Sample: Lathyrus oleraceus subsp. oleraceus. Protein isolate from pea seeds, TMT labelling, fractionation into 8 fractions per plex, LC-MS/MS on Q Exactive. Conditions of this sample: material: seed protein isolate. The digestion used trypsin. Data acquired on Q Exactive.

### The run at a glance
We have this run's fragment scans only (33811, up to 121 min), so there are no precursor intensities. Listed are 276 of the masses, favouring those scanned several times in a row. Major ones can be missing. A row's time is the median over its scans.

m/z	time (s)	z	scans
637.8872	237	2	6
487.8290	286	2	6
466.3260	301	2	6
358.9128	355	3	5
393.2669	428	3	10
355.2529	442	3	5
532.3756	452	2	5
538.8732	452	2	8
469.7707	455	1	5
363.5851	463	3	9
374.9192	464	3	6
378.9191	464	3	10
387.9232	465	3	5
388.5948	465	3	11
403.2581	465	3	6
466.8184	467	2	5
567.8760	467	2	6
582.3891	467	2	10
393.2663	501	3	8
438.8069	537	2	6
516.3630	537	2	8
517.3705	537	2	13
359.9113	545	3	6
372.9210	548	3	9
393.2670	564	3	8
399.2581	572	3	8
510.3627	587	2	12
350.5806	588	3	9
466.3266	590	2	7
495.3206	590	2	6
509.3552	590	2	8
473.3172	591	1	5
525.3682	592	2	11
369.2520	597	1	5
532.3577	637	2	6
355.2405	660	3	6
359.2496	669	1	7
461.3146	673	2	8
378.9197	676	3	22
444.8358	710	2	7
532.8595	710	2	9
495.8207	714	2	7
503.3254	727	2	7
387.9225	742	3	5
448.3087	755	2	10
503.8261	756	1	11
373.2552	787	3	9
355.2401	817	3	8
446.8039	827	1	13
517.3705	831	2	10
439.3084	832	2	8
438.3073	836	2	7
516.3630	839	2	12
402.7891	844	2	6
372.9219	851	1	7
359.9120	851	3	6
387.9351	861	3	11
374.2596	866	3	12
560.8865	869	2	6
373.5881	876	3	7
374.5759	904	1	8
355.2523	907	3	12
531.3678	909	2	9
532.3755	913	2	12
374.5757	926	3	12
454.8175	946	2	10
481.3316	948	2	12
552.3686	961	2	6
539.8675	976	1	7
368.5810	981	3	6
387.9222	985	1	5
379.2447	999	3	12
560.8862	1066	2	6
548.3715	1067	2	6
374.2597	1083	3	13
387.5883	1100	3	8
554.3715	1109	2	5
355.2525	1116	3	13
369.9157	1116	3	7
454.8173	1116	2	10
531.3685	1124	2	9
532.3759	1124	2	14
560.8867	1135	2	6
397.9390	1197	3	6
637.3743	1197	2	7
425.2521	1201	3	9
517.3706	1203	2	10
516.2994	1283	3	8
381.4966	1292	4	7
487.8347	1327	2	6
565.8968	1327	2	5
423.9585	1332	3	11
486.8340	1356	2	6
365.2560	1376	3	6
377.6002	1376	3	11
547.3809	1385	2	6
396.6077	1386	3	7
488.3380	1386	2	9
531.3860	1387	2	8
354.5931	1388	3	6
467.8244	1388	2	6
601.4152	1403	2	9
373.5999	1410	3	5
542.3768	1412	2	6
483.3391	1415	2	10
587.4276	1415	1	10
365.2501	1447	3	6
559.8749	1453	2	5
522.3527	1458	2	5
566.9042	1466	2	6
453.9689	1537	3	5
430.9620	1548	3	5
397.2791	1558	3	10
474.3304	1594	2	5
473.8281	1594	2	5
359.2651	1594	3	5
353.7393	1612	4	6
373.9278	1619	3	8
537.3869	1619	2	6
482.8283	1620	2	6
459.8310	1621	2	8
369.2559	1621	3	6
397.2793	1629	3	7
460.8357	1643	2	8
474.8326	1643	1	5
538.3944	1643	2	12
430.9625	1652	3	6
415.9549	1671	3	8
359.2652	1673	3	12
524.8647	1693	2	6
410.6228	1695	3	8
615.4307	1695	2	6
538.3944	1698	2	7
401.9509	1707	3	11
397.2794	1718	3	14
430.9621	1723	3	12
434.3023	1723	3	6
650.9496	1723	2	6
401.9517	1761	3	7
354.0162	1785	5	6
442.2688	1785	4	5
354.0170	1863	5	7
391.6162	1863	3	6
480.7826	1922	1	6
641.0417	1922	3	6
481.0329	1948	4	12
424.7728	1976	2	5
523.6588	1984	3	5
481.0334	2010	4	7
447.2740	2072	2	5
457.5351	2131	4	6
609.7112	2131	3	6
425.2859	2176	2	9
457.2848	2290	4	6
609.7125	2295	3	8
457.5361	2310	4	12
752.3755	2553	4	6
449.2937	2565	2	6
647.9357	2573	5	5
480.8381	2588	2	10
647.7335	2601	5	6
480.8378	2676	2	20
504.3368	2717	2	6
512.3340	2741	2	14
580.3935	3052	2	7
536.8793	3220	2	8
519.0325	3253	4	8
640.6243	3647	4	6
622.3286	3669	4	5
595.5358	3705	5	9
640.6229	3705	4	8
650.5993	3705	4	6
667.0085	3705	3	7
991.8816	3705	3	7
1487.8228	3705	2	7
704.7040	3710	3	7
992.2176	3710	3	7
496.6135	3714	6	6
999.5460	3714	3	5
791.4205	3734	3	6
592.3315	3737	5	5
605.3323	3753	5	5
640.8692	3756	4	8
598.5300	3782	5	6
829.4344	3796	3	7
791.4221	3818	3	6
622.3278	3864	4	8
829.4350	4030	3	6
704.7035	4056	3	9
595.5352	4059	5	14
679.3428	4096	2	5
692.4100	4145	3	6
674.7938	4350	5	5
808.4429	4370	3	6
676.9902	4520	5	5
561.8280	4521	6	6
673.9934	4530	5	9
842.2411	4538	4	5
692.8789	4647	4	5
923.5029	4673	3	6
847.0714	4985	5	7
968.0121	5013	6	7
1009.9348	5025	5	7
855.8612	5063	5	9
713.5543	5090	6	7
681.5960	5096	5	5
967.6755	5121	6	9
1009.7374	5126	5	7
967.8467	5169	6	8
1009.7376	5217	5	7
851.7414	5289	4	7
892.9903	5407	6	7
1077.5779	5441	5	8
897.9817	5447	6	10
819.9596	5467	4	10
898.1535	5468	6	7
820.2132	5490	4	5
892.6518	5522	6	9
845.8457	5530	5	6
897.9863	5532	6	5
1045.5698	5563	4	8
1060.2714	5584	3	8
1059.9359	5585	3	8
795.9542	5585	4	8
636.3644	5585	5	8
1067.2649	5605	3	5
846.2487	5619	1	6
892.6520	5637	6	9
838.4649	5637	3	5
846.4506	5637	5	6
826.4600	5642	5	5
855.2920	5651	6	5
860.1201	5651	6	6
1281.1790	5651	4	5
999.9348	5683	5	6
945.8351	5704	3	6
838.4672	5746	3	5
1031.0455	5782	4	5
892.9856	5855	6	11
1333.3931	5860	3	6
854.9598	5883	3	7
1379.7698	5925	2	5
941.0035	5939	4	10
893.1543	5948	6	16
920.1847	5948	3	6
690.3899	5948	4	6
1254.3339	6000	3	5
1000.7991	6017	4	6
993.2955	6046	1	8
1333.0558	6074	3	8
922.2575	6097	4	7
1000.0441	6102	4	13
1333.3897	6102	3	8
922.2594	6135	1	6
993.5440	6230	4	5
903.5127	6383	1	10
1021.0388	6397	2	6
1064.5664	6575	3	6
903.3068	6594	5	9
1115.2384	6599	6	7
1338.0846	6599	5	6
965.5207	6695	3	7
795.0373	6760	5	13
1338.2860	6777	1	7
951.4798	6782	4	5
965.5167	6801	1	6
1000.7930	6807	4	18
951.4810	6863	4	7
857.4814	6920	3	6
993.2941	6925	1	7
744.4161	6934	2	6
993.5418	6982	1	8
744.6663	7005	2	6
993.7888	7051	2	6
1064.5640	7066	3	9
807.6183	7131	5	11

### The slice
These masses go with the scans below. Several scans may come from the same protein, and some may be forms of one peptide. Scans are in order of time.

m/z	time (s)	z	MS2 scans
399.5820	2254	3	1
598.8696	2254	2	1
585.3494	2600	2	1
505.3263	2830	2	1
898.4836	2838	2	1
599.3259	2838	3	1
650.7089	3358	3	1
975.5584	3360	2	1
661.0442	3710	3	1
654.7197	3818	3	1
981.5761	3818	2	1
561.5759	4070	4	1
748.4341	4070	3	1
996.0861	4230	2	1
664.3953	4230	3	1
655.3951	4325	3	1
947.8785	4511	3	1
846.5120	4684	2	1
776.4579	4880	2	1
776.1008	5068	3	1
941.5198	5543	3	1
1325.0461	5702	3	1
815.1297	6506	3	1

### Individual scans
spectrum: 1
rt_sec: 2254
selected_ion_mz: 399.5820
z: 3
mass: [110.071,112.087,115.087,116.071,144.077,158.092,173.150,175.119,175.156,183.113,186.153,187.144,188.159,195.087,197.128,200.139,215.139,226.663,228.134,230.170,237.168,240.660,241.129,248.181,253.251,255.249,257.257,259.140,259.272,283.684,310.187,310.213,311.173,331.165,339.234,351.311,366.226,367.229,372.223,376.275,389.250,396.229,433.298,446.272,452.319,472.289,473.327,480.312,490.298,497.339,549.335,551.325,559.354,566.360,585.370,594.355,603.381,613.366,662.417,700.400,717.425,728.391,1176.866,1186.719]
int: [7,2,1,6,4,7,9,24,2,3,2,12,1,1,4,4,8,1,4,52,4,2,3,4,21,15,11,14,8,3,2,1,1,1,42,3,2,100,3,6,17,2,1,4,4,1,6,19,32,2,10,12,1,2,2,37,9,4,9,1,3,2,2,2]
Assignments: y1 +R (175.119); y3 +LT (389.250); y4 +T (490.298); y5 +I (603.381); y6 +N (717.425); b1 +(tmt)-H (367.229); b2 +L (480.312); b2 2+ (240.660); b3 +N (594.355); y1-NH3 (158.092); y2-NH3 (259.140); y3-NH3 (372.223); y4-H2O (472.289); y5-H2O (585.370); y6-NH3 (700.400); a1 (339.234); a2 (452.319); a3 (566.360); internal-IT-CO (187.144); internal-IT-H2O (197.128); internal-LN-CO (200.139); internal-IT (215.139); internal-LN (228.134); imm. H (110.071); imm. R-NH3 (112.087); whole tag (230.170)
Putative peptide: (tmt)-HLNITLTR (firm, 99%)

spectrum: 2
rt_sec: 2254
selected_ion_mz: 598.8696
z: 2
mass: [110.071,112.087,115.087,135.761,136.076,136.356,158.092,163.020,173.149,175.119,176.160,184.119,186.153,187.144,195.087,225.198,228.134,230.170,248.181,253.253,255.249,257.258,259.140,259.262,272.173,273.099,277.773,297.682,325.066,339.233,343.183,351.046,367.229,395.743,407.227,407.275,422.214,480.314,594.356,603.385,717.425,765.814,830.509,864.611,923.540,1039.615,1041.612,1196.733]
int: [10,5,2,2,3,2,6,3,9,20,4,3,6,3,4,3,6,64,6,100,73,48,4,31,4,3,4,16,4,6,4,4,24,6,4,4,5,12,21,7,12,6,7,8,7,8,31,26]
Same neutral mass as scan 1, in a different charge state and at about the same time. Shared peaks include that scan's b1, b2, b3, y1, y5 and y6.
Assignments: y1 +R (175.119); y5 (603.385); y6 +N (717.425); y7 +L (830.509); b1 +(tmt)-H (367.229); b2 +L (480.314); b3 +N (594.356); y1-NH3 (158.092); y2-NH3 (259.140); b5-H2O 2+ (395.743); a1 (339.233); precursor (1196.733); imm. H (110.071); imm. R-NH3 (112.087); whole tag (230.170)
Putative peptide: (tmt)-HLNITLTR (good, 95%)

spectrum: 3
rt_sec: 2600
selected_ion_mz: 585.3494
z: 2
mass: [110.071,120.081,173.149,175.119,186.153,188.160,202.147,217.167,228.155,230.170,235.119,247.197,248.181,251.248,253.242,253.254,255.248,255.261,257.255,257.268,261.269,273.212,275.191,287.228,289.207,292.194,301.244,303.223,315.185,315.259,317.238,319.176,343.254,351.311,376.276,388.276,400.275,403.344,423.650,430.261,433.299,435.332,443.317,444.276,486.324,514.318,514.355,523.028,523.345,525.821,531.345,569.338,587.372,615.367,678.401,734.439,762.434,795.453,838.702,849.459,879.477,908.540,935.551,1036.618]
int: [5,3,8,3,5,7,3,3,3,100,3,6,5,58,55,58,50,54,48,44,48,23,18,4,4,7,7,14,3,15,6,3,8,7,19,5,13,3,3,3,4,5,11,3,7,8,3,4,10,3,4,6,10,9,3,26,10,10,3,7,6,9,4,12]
Assignments: -
Putative peptide: unassigned

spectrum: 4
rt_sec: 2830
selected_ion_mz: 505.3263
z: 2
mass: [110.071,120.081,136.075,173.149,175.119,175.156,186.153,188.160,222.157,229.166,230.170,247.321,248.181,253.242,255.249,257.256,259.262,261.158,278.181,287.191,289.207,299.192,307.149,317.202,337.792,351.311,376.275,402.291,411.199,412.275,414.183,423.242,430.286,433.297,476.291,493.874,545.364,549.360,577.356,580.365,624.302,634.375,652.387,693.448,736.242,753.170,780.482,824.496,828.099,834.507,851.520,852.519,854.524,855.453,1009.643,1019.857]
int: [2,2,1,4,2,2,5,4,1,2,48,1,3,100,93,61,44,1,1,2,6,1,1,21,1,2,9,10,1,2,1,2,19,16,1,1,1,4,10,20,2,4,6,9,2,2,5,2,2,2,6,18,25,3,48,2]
Assignments: -
Putative peptide: none found

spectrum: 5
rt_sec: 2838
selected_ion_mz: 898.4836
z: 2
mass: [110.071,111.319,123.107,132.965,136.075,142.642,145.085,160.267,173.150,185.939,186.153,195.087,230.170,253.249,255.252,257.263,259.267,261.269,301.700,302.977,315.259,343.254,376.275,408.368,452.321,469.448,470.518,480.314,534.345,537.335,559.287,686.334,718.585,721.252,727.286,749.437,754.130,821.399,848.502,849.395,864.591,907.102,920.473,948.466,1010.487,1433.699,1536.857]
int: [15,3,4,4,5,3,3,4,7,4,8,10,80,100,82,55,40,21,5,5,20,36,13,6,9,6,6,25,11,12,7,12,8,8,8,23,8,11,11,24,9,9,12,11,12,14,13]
Assignments: y1 +K[+229.1629] (376.275); y3 +GT (534.345); y6 +GSA (749.437); y7 +V (848.502); b1 +[+229.1629]-L (343.254); b2 +H (480.314); b3 +G (537.335); b4 +C[+45.9877] (686.334); b5 +Y (849.395); b6 +V (948.466); a1 (315.259); a2 (452.321); a5 (821.399); a6 (920.473); imm. H (110.071); imm. Y (136.075); whole tag (230.170)
Putative peptide: [+229.1629]-LHGC[+45.9877]YVVGSAGTK[+229.1629] (good, 90%)

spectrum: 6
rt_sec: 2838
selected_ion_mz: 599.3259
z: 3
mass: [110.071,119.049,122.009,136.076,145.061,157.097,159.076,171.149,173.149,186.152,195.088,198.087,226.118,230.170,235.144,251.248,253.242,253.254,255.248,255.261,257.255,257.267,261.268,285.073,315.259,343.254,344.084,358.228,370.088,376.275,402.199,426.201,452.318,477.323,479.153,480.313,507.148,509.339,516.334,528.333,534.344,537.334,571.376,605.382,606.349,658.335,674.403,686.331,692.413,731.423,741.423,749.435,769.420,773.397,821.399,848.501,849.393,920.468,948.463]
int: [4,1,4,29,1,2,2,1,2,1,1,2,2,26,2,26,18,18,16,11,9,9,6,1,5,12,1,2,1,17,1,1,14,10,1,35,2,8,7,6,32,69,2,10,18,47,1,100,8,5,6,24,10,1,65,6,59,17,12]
Same neutral mass as scan 5, at another charge and at about the same time. The peaks in common include scan 5's b3, b4, b5, b6, y1, y3, y6 and y7.
Assignments: y1 +K[+229.1629] (376.275); y2 +T (477.323); y3 +G (534.344); y4 +A (605.382); y5 +S (692.413); y6 +G (749.435); y7 +V (848.501); b1 +[+229.1629]-L (343.254); b2 +H (480.313); b3 +G (537.334); b4 +C[+45.9877] (686.331); b5 +Y (849.393); b6 +V (948.463); y3-H2O (516.334); y5-H2O (674.403); y6-H2O (731.423); a1 (315.259); a2 (452.318); a3 (509.339); a4 (658.335); a5 (821.399); a6 (920.468); internal-GS (145.061); internal-VG (157.097); internal-SA (159.076); internal-HG (195.088); internal-HGC[+45.9877] (344.084); internal-GC[+45.9877]Y (370.088); internal-HGC[+45.9877]Y (507.148); imm. H (110.071); imm. Y (136.076); whole tag (230.170)
Putative peptide: [+229.1629]-LHGC[+45.9877]YVVGSAGTK[+229.1629] (good, 90%)

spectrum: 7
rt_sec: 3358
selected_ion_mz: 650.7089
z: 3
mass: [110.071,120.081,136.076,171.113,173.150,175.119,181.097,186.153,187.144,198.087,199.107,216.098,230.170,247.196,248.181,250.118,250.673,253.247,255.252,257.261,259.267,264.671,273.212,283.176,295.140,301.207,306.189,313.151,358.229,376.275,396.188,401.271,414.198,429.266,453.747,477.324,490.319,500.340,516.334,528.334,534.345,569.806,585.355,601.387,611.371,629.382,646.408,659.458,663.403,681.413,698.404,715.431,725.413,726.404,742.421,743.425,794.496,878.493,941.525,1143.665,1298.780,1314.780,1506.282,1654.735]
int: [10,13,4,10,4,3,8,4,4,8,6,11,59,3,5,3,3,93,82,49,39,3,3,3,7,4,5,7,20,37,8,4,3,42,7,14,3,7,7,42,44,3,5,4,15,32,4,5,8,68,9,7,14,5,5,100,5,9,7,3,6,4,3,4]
Assignments: y1 +K(tmt) (376.275); y2 +T (477.324); y3 +G (534.345); y4 +F (681.413); y5 +L (794.496); b1 +(tmt)-Q (358.229); b2 +A (429.266); b3 +V (528.334); b4 +T (629.382); b5 +N (743.425); b7 +PT (941.525); y3-H2O (516.334); y4-H2O (663.403); b4-H2O (611.371); b5-H2O (725.413); b5-NH3 (726.404); a2 (401.271); a3 (500.340); a4 (601.387); a5 (715.431); internal-AV (171.113); internal-PT-H2O (181.097); internal-TN-H2O (198.087); internal-PT (199.107); internal-TN (216.098); internal-TNP-H2O (295.140); internal-TNP (313.151); internal-TNPT (414.198); imm. F (120.081); whole tag (230.170)
Putative peptide: (tmt)-QAVTNPTNTLFGTK(tmt) (firm, 99%)

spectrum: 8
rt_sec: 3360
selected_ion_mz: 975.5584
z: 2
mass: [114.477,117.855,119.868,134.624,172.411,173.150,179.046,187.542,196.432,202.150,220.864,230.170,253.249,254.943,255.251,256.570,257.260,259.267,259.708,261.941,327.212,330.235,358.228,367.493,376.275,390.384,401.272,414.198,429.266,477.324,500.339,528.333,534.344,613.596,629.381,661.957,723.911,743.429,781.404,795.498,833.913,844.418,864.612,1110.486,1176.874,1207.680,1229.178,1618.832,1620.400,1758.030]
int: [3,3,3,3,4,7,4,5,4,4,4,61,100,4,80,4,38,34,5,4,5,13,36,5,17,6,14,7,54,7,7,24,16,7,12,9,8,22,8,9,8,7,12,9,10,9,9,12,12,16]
The same neutral mass as scan 7, at another charge and at about the same time. The peaks in common include that scan's b1, b2, b3, b4, b5, y1, y2 and y3.
Assignments: y1 +K(tmt) (376.275); y2 +T (477.324); y3 +G (534.344); y9 (1207.680); b1 +(tmt)-Q (358.228); b2 +A (429.266); b3 +V (528.333); b4 +T (629.381); b5 +N (743.429); a1 (330.235); a2 (401.272); a3 (500.339); internal-TNPT (414.198); whole tag (230.170)
Putative peptide: (tmt)-QAVTNPTNTLFGTK(tmt) (firm, 99%)

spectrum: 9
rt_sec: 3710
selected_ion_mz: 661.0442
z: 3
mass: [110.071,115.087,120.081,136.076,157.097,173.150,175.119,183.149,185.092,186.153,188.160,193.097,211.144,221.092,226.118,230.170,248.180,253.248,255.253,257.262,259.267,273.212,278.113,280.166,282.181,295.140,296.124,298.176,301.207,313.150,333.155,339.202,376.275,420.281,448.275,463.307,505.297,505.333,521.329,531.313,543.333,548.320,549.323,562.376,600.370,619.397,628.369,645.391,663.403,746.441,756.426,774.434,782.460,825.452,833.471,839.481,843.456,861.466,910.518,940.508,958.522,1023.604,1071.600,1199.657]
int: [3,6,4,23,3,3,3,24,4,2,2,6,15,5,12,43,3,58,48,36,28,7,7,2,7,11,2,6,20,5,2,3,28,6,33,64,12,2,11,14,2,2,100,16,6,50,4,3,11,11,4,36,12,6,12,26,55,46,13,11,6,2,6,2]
Assignments: y1 +K(tmt) (376.275); y2 +S (463.307); y3 +V (562.376); y4 +G (619.397); y5 +Y (782.460); y6 +G (839.481); y7 +A (910.518); y8 +L (1023.604); b1 +(tmt)-A (301.207); b2 +F (448.275); b3 +T (549.323); b5 +PQ (774.434); b6 +S (861.466); b7 +P (958.522); b8 +L (1071.600); b10 +AG (1199.657); b3-H2O (531.313); b4-H2O (628.369); b5-H2O (756.426); b6-H2O (843.456); b7-H2O (940.508); a1 (273.212); a2 (420.281); a3 (521.329); a5 (746.441); a6 (833.471); internal-GV (157.097); internal-PL-CO (183.149); internal-SP (185.092); internal-GY-CO (193.097); internal-PL (211.144); internal-GY (221.092); internal-PQ (226.118); internal-GYG (278.113); internal-SPL-H2O (280.166); internal-PLA (282.181); internal-PQS-H2O (295.140); internal-SPL (298.176); internal-PQS (313.150); internal-PLAG (339.202); imm. F (120.081); imm. Y (136.076); whole tag (230.170)
Putative peptide: (tmt)-AFTPQSPLAGYGVSK(tmt) (firm, 99%)

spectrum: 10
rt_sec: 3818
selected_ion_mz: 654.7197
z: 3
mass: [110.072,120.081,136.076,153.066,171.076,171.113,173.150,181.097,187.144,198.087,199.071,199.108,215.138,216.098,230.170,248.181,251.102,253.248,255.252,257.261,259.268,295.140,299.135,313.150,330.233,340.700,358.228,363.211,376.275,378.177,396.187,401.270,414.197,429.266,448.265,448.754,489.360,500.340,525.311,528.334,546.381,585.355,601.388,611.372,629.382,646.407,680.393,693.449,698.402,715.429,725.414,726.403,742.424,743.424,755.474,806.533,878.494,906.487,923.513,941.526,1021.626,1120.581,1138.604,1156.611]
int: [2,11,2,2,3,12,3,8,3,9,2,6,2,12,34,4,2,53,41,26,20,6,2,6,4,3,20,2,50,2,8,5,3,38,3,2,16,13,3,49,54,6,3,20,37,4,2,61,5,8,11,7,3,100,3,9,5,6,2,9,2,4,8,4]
Assignments: y1 +K(tmt) (376.275); y2 +I (489.360); y3 +G (546.381); y4 +F (693.449); y5 +L (806.533); y7 +NT (1021.626); b1 +(tmt)-Q (358.228); b2 +A (429.266); b3 +V (528.334); b4 +T (629.382); b5 +N (743.424); b7 +PT (941.526); b9 +NT (1156.611); b4-H2O (611.372); b5-H2O (725.414); b5-NH3 (726.403); b7-H2O (923.513); b9-H2O (1138.604); a1 (330.233); a2 (401.270); a3 (500.340); a4 (601.388); a5 (715.429); internal-AV (171.113); internal-PT-H2O (181.097); internal-TL-CO (187.144); internal-TN-H2O (198.087); internal-PT (199.108); internal-TL (215.138); internal-TN (216.098); internal-TNP-H2O (295.140); internal-TNP (313.150); internal-TNPT (414.197); imm. F (120.081); whole tag (230.170)
Putative peptide: (tmt)-QAVTNPTNTLFGIK(tmt) (firm, 99%)

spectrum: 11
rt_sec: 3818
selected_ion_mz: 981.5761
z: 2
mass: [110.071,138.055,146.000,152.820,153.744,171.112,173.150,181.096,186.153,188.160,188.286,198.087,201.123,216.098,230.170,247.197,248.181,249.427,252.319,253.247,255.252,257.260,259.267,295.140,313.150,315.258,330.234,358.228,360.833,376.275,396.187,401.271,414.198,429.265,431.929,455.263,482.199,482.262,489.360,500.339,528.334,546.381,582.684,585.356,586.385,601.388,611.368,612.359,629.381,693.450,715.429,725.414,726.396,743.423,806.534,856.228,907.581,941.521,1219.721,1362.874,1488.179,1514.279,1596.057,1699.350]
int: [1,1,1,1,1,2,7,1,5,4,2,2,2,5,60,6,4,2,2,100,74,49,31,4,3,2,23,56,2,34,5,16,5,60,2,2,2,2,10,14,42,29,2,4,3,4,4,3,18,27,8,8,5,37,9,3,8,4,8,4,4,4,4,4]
The same neutral mass as scan 10, in a different charge state and at about the same time. The peaks in common include scan 10's b4, b5, b7, y1, y2, y3, y4 and y5.
Assignments: y1 +K(tmt) (376.275); y2 +I (489.360); y3 +G (546.381); y4 +F (693.450); y5 +L (806.534); y6 +T (907.581); y9 +PTN (1219.721); b1 +(tmt)-Q (358.228); b2 +A (429.265); b3 +V (528.334); b4 +T (629.381); b5 +N (743.423); b7 +PT (941.521); b4-H2O (611.368); b4-NH3 (612.359); b5-H2O (725.414); b5-NH3 (726.396); a1 (330.234); a2 (401.271); a3 (500.339); a4 (601.388); a5 (715.429); internal-AV (171.112); internal-TN-H2O (198.087); internal-VT (201.123); internal-TN (216.098); internal-TNP-H2O (295.140); internal-TNP (313.150); internal-TNPT (414.198); whole tag (230.170)
Putative peptide: (tmt)-QAVTNPTNTLFGIK(tmt) (firm, 99%)

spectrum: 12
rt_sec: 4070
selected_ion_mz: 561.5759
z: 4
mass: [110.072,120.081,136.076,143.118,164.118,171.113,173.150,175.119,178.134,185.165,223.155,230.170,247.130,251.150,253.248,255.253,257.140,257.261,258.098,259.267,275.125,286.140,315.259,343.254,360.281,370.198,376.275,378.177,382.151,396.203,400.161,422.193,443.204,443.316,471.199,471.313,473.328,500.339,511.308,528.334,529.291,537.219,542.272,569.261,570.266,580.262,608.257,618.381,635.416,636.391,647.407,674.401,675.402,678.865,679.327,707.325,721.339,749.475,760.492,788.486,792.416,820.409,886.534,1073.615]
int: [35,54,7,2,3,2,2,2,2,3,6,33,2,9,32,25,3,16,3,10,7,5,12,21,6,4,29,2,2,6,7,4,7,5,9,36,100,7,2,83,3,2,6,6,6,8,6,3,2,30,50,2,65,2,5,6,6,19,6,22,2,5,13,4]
Assignments: y1 +K(tmt) (376.275); y2 +P (473.328); y3 +Y (636.391); y4 +L (749.475); y5 +H (886.534); y9 2+ (678.865); b1 +(tmt)-I (343.254); b2 +Q (471.313); b3 +G (528.334); b4 +F (675.402); b5 +I (788.486); b8 +VAD (1073.615); y3-H2O (618.381); b3-NH3 (511.308); a1 (315.259); a2 (443.316); a3 (500.339); a4 (647.407); a5 (760.492); internal-VA-CO (143.118); internal-VA (171.113); internal-HL-CO (223.155); internal-HH-CO (247.130); internal-HL (251.150); internal-HH (275.125); internal-VAD (286.140); internal-DFH (400.161); internal-FHH (422.193); internal-ADFH (471.199); internal-DFHH (537.219); imm. H (110.072); imm. F (120.081); imm. Y (136.076); whole tag (230.170)
Putative peptide: (tmt)-IQGFIVADFHHLYPK(tmt) (firm, 99%)

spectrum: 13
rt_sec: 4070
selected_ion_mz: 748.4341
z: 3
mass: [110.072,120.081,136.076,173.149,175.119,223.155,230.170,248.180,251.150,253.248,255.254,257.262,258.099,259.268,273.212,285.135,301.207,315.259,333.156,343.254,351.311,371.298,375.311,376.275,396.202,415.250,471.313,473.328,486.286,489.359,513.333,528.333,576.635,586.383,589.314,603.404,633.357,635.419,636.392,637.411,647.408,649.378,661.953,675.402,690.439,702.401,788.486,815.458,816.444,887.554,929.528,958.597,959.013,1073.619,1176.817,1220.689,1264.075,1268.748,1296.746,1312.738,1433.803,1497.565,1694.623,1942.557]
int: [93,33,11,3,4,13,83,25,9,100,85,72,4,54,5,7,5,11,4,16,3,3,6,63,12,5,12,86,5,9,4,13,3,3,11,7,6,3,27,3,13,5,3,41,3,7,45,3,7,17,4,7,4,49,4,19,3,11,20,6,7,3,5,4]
The same neutral mass as scan 12, at another charge and at about the same time. Shared peaks include scan 12's b2, b3, b4, b5, b8, y1, y2 and y3.
Assignments: y1 +K(tmt) (376.275); y2 +P (473.328); y3 +Y (636.392); b1 +(tmt)-I (343.254); b2 +Q (471.313); b3 +G (528.333); b4 +F (675.402); b5 +I (788.486); b6 +V (887.554); b7 +A (958.597); b8 +D (1073.619); b9 +F (1220.689); a1 (315.259); a4 (647.408); internal-HL-CO (223.155); internal-HL (251.150); internal-FH (285.135); internal-QGF (333.156); imm. H (110.072); imm. F (120.081); imm. Y (136.076); whole tag (230.170)
Putative peptide: (tmt)-IQGFIVADFHHLYPK(tmt) (firm, 99%)

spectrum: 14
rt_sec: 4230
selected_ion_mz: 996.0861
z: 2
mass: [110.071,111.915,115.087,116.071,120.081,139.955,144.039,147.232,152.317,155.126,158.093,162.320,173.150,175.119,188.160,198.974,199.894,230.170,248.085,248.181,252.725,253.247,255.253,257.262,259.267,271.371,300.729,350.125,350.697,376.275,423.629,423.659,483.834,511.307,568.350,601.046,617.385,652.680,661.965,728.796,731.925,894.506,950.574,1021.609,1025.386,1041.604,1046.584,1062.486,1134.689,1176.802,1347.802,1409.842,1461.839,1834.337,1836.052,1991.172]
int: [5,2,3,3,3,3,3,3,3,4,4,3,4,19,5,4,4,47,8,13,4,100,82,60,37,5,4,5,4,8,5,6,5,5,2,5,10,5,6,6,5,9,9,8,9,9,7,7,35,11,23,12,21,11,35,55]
Assignments: y1 +R (175.119); y9 (1041.604); b4 (950.574); b5 +A (1021.609); b6 +L (1134.689); b7 2+ +V (617.385); b8 +N (1347.802); b9 +N (1461.839); y1-NH3 (158.093); precursor (1991.172); imm. F (120.081); whole tag (230.170)
Putative peptide: (tmt)-SK(tmt)FEALVNNLIER (firm, 99%)

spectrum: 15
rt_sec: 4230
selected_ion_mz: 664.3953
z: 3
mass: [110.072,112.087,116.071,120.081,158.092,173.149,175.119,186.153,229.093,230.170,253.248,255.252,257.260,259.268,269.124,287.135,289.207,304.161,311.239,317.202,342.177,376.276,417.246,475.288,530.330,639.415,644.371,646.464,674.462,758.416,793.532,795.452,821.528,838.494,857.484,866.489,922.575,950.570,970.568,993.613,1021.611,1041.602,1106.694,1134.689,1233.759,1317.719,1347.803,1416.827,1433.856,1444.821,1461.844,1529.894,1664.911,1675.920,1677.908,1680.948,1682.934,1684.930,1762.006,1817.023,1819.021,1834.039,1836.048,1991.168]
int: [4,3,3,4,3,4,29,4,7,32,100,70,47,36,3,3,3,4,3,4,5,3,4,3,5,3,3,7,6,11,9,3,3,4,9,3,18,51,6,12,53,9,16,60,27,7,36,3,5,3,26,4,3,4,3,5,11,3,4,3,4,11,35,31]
The same neutral mass as scan 14, in a different charge state and at about the same time. The peaks in common include that scan's b4, b5, b6, b8, b9, y1 and y9.
Assignments: y1 +R (175.119); y2 +E (304.161); y3 +I (417.246); y4 +L (530.330); y5 +N (644.371); y6 +N (758.416); y7 +V (857.484); y8 +L (970.568); y9 +A (1041.602); y11 +FE (1317.719); b1 +(tmt)-S (317.202); b2 +K(tmt) (674.462); b3 +F (821.528); b4 +E (950.570); b5 +A (1021.611); b6 +L (1134.689); b7 +V (1233.759); b8 +N (1347.803); b9 +N (1461.844); y1-NH3 (158.092); y2-NH3 (287.135); b9-NH3 (1444.821); a1 (289.207); a2 (646.464); a3 (793.532); a4 (922.575); a5 (993.613); a6 (1106.694); a9 (1433.856); precursor (1991.168); internal-NN (229.093); internal-NNL (342.177); imm. R-NH3 (112.087); imm. F (120.081); whole tag (230.170)
Putative peptide: (tmt)-SK(tmt)FEALVNNLIER (firm, 99%)

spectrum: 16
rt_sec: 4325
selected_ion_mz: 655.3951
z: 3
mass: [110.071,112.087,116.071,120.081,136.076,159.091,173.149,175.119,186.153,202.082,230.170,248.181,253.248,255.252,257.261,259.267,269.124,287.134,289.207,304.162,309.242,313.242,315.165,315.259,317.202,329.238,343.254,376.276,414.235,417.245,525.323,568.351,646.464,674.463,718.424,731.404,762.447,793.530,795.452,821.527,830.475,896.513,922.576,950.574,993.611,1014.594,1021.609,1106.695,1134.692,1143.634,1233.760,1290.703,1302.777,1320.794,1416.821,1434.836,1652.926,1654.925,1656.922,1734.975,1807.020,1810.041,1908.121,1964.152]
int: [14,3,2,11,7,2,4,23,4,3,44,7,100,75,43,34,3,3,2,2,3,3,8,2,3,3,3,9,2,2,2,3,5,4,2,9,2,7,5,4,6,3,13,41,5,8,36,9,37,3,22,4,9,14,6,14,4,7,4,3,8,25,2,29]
Assignments: y1 +R (175.119); y2 +E (304.162); y3 +I (417.245); y6 +SNL (731.404); y7 +V (830.475); y9 +AL (1014.594); y10 +E (1143.634); y11 +F (1290.703); b1 +(tmt)-S (317.202); b2 +K(tmt) (674.463); b3 +F (821.527); b4 +E (950.574); b5 +A (1021.609); b6 +L (1134.692); b7 +V (1233.760); b8 +S (1320.794); b9 +N (1434.836); y2-NH3 (287.134); b8-H2O (1302.777); b9-H2O (1416.821); a1 (289.207); a2 (646.464); a3 (793.530); a4 (922.576); a5 (993.611); a6 (1106.695); precursor (1964.152); internal-SNL (315.165); internal-LVSN (414.235); imm. R-NH3 (112.087); imm. F (120.081); whole tag (230.170)
Putative peptide: (tmt)-SK(tmt)FEALVSNLIER (firm, 99%)

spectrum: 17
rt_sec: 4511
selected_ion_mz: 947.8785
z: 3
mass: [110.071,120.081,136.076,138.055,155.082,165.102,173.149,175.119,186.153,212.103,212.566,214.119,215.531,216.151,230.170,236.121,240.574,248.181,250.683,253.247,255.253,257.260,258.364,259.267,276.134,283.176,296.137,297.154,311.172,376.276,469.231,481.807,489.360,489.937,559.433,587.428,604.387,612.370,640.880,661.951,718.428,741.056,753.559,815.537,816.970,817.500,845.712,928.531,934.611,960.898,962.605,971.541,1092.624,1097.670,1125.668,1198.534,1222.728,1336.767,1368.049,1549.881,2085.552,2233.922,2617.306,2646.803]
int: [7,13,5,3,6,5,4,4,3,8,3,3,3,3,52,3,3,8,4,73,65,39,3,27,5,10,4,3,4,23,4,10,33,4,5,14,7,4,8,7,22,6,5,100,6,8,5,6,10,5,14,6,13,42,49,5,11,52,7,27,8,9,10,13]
Assignments: y1 +K(tmt) (376.276); y2 +L (489.360); y3 +D (604.387); y4 +N (718.428); y5 +V (817.500); y7 +FQ (1092.624); b1 +(tmt)-K(tmt) (587.428); b3 +LD (815.537); b4 +F (962.605); b4 2+ (481.807); b5 +Y (1125.668); b6 +P (1222.728); b8 +GG (1336.767); b10 +VN (1549.881); y6-NH3 (928.531); a1 (559.433); a4 (934.611); a5 (1097.670); internal-PG (155.082); internal-PGG (212.103); internal-VN (214.119); internal-FQ (276.134); internal-PGGV (311.172); imm. F (120.081); imm. Y (136.076); whole tag (230.170)
Putative peptide: (tmt)-K(tmt)LDFYPGGVNTVFQVNDLK(tmt) (firm, 99%)

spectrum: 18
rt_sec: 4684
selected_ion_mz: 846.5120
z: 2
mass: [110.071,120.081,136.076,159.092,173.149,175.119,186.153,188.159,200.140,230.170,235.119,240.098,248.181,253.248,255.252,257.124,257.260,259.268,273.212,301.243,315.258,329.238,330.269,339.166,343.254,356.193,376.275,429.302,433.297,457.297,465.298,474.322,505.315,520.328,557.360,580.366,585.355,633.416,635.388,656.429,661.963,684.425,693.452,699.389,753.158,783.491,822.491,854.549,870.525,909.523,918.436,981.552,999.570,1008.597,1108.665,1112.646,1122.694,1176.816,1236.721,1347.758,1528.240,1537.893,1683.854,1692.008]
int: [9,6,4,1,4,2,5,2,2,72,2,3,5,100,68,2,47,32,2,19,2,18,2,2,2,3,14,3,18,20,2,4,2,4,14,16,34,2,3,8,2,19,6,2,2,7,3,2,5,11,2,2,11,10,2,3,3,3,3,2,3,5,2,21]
Assignments: y1 +K(tmt) (376.275); y2 +G (433.297); y3 +F (580.366); y4 +I (693.452); y5 +E (822.491); y6 +S (909.523); y7 +V (1008.597); b1 +(tmt)-V (329.238); b2 +Q (457.297); b3 +Q (585.355); b4 +V (684.425); b5 +V (783.491); b6 +S (870.525); b7 +E (999.570); b8 +I (1112.646); b7-H2O (981.552); a1 (301.243); a2 (429.302); a3 (557.360); a4 (656.429); precursor (1692.008); internal-QQV (356.193); imm. F (120.081); whole tag (230.170)
Putative peptide: (tmt)-VQQVVSEIFGK(tmt) (firm, 99%)

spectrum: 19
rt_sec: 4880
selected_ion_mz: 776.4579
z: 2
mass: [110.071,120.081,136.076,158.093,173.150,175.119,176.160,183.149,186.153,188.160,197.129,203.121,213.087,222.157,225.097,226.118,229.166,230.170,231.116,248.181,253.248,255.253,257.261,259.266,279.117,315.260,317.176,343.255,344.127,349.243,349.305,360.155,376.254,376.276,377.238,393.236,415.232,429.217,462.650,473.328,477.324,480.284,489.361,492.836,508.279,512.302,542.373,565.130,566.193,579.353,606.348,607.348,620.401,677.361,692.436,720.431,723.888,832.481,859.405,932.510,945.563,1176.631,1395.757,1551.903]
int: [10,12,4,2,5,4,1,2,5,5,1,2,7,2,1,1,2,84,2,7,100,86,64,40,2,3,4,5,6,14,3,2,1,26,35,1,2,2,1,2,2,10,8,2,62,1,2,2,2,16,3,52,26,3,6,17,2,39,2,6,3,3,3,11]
Assignments: y1 +K(tmt) (376.276); y2 +L (489.361); y3 +M (620.401); y5 +PD (832.481); y6 +I (945.563); b1 +(tmt)-F (377.238); b2 +M (508.279); b3 +V (607.348); b4 +I (720.431); b6 +PD (932.510); b8 +ML (1176.631); a1 (349.243); a2 (480.284); a3 (579.353); a4 (692.436); precursor (1551.903); internal-PDM (344.127); imm. F (120.081); whole tag (230.170)
Putative peptide: (tmt)-FMVIPDMLK(tmt) (firm, 99%)

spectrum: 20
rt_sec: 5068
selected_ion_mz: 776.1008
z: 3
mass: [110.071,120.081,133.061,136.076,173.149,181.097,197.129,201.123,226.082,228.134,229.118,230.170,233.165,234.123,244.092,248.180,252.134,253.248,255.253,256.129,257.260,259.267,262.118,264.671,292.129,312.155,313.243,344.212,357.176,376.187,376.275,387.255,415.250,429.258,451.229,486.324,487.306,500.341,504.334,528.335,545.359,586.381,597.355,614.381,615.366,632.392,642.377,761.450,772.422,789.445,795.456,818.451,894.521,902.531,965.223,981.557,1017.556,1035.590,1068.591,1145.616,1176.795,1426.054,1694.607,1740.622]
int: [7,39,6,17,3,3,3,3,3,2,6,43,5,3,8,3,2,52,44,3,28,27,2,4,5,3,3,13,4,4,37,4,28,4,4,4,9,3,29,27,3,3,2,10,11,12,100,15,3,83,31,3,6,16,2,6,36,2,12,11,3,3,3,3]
Assignments: y1 +K(tmt) (376.275); y2 +Q (504.334); y3 +Q (632.392); y4 +Y (795.456); y5 +V (894.521); y6 +S (981.557); y7 +S (1068.591); b1 +(tmt)-N (344.212); b2 +A (415.250); b3 +L (528.335); b4 +N (642.377); b5 +F (789.445); b6 +L (902.531); b7 +D (1017.556); b8 +Q (1145.616); y2-H2O (486.324); y2-NH3 (487.306); y3-H2O (614.381); y3-NH3 (615.366); b5-NH3 (772.422); a2 (387.255); a3 (500.341); a5 (761.450); internal-LS (201.123); internal-LN (228.134); internal-LD (229.118); internal-NF-CO (234.123); internal-DQ (244.092); internal-NF (262.118); internal-YQ (292.129); internal-LDQ (357.176); internal-FLD (376.187); imm. F (120.081); imm. Y (136.076); whole tag (230.170)
Putative peptide: (tmt)-NALNFLDQLSSVYQQK(tmt) (firm, 99%)

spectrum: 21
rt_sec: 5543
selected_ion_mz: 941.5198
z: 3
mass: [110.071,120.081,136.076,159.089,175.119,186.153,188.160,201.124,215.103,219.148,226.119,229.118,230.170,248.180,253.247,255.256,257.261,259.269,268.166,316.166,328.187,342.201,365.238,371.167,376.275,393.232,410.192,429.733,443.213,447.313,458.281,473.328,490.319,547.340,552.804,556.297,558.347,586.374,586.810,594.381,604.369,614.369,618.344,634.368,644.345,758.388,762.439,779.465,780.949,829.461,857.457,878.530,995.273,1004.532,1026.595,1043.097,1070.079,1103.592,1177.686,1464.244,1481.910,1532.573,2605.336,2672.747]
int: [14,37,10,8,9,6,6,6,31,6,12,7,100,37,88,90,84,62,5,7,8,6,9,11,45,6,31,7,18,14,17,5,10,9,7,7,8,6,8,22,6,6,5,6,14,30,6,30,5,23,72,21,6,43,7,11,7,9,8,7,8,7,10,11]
Assignments: y1 +K(tmt) (376.275); y2 +A (447.313); y3 +F (594.381); y5 +GQ (779.465); y6 +V (878.530); b1 +(tmt)-K(succ) (458.281); b3 +GE (644.345); b4 +N (758.388); b5 +V (857.457); b6 +F (1004.532); b7 +V (1103.592); y5-NH3 (762.439); b8-H2O 2+ (586.810); a5 (829.461); imm. F (120.081); whole tag (230.170)
Putative peptide: (tmt)-K(succ)GENVFVSAASGAVGQLVGQFAK(tmt) (good, 90%)

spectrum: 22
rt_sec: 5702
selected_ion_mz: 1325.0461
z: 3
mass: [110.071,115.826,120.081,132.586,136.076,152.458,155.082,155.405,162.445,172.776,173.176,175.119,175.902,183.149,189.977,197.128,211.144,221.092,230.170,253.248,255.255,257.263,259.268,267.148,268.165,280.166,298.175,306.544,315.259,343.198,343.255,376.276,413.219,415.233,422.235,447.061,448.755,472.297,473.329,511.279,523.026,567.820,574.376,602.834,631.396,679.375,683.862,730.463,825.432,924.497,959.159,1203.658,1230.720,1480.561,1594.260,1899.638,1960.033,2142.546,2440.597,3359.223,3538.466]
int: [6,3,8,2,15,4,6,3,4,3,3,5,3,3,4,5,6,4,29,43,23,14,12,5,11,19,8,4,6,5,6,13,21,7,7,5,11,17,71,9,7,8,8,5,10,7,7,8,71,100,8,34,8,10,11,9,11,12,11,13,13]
Assignments: y1 +K(tmt) (376.276); y2 +P (473.329); y3 +T (574.376); y4 +G (631.396); y5 +V (730.463); b1 +(tmt)-I (343.255); b2 +E (472.297); b5 +HTD (825.432); b5 2+ (413.219); b6 +V (924.497); b7 2+ +P (511.279); b8 2+ +L (567.820); b9-H2O (1203.658); b10-H2O 2+ (683.862); a1 (315.259); internal-PG (155.082); internal-PL-CO (183.149); internal-VP (197.128); internal-PL (211.144); internal-PGL (268.165); internal-PLS-H2O (280.166); internal-PLS (298.175); internal-GLTA (343.198); imm. H (110.071); imm. F (120.081); imm. Y (136.076); whole tag (230.170)
Putative peptide: (tmt)-IEHTDVPLSYYTGILGTPGLTAYAGFFEVGTPK(tmt) (good, 90%)

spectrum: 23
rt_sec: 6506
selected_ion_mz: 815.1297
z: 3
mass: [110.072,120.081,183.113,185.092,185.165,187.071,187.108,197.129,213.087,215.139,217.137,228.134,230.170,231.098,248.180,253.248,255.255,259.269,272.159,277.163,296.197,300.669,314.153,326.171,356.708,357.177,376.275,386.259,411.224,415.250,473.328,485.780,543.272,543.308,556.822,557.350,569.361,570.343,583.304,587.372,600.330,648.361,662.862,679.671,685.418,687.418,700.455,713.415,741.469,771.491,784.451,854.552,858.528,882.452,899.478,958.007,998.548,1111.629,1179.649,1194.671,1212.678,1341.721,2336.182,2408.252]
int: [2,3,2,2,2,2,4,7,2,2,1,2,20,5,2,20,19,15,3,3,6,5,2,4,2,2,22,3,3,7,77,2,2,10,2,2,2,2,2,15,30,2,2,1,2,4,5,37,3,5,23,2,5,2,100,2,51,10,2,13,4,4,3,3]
Assignments: y1 +K(tmt) (376.275); y2 +P (473.328); y3 +N (587.372); y4 +L (700.455); y5 +A (771.491); y6 +S (858.528); b2 +(tmt)-NA (415.250); b3 +Q (543.308); b4 +G (600.330); b5 +L (713.415); b6 +A (784.451); b7 +D (899.478); b8 +V (998.548); b9 +L (1111.629); b10 +T (1212.678); b11 +E (1341.721); y3-H2O (569.361); y3-NH3 (570.343); b4-NH3 (583.304); b7-NH3 (882.452); b10-H2O (1194.671); a5 (685.418); internal-AD (187.071); internal-LT-H2O (197.129); internal-TE-H2O (213.087); internal-LT (215.139); internal-LN (228.134); internal-TE (231.098); internal-LSA (272.159); internal-GLAD (357.177); whole tag (230.170)
Putative peptide: (tmt)-NAQGLADVLTEMLSALNPK(tmt) (firm, 99%)

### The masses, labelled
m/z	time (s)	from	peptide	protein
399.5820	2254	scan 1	(tmt)-HLNITLTR	HSP1
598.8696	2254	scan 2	(tmt)-HLNITLTR	HSP1
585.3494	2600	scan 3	unknown	-
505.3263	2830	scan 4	unknown	-
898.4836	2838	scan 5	[+229.1629]-LHGC[+45.9877]YVVGSAGTK[+229.1629]	Enoyl reductase (ER) domain-containing protein (A0A9D4XLA9)
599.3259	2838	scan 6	[+229.1629]-LHGC[+45.9877]YVVGSAGTK[+229.1629]	Enoyl reductase (ER) domain-containing protein (A0A9D4XLA9)
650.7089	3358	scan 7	(tmt)-QAVTNPTNTLFGTK(tmt)	HSP1
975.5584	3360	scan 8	(tmt)-QAVTNPTNTLFGTK(tmt)	HSP1
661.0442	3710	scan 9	(tmt)-AFTPQSPLAGYGVSK(tmt)	Enoyl reductase (ER) domain-containing protein (A0A9D4XLA9)
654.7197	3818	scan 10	(tmt)-QAVTNPTNTLFGIK(tmt)	a variant or close relative of HSP1
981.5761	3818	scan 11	(tmt)-QAVTNPTNTLFGIK(tmt)	a variant or close relative of HSP1
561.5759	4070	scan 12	(tmt)-IQGFIVADFHHLYPK(tmt)	Enoyl reductase (ER) domain-containing protein (A0A9D4XLA9)
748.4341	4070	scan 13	(tmt)-IQGFIVADFHHLYPK(tmt)	Enoyl reductase (ER) domain-containing protein (A0A9D4XLA9)
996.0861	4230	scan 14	(tmt)-SK(tmt)FEALVNNLIER	HSP1
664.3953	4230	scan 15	(tmt)-SK(tmt)FEALVNNLIER	HSP1
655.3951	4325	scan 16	(tmt)-SK(tmt)FEALVSNLIER	a variant or close relative of HSP1
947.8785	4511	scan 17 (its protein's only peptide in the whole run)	(tmt)-K(tmt)LDFYPGGVNTVFQVNDLK(tmt)	Patellin-3 (A0A9D5A0W7) (rests on one peptide)
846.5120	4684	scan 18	(tmt)-VQQVVSEIFGK(tmt)	HSP1
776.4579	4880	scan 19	(tmt)-FMVIPDMLK(tmt)	Small nuclear ribonucleoprotein Sm D3 (A0A9D4VJZ4)
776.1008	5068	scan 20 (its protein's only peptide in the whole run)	(tmt)-NALNFLDQLSSVYQQK(tmt)	UDP-glucose:glycoprotein glucosyltransferase (A0A9D5H185) (rests on one peptide)
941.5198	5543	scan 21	(tmt)-K(succ)GENVFVSAASGAVGQLVGQFAK(tmt)	Enoyl reductase (ER) domain-containing protein (A0A9D4XLA9)
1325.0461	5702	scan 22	(tmt)-IEHTDVPLSYYTGILGTPGLTAYAGFFEVGTPK(tmt)	Enoyl reductase (ER) domain-containing protein (A0A9D4XLA9)
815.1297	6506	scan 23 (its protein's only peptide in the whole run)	(tmt)-NAQGLADVLTEMLSALNPK(tmt)	Uncharacterized protein (A0A9D4WMY0) (rests on one peptide)

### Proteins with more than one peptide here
- Scans 1, 2, 7, 8, 10, 11, 14, 15, 16 and 18: 6 peptides of Heat shock 70 kDa protein, mitochondrial (HSP1, P37900) or of its close relatives.
- Scans 5, 6, 9, 12, 13, 21 and 22: 5 peptides of Enoyl reductase (ER) domain-containing protein (KIW84_046206, A0A9D4XLA9). These scans cover residues 71-85, 121-189 and 280-294 of its 344 residues.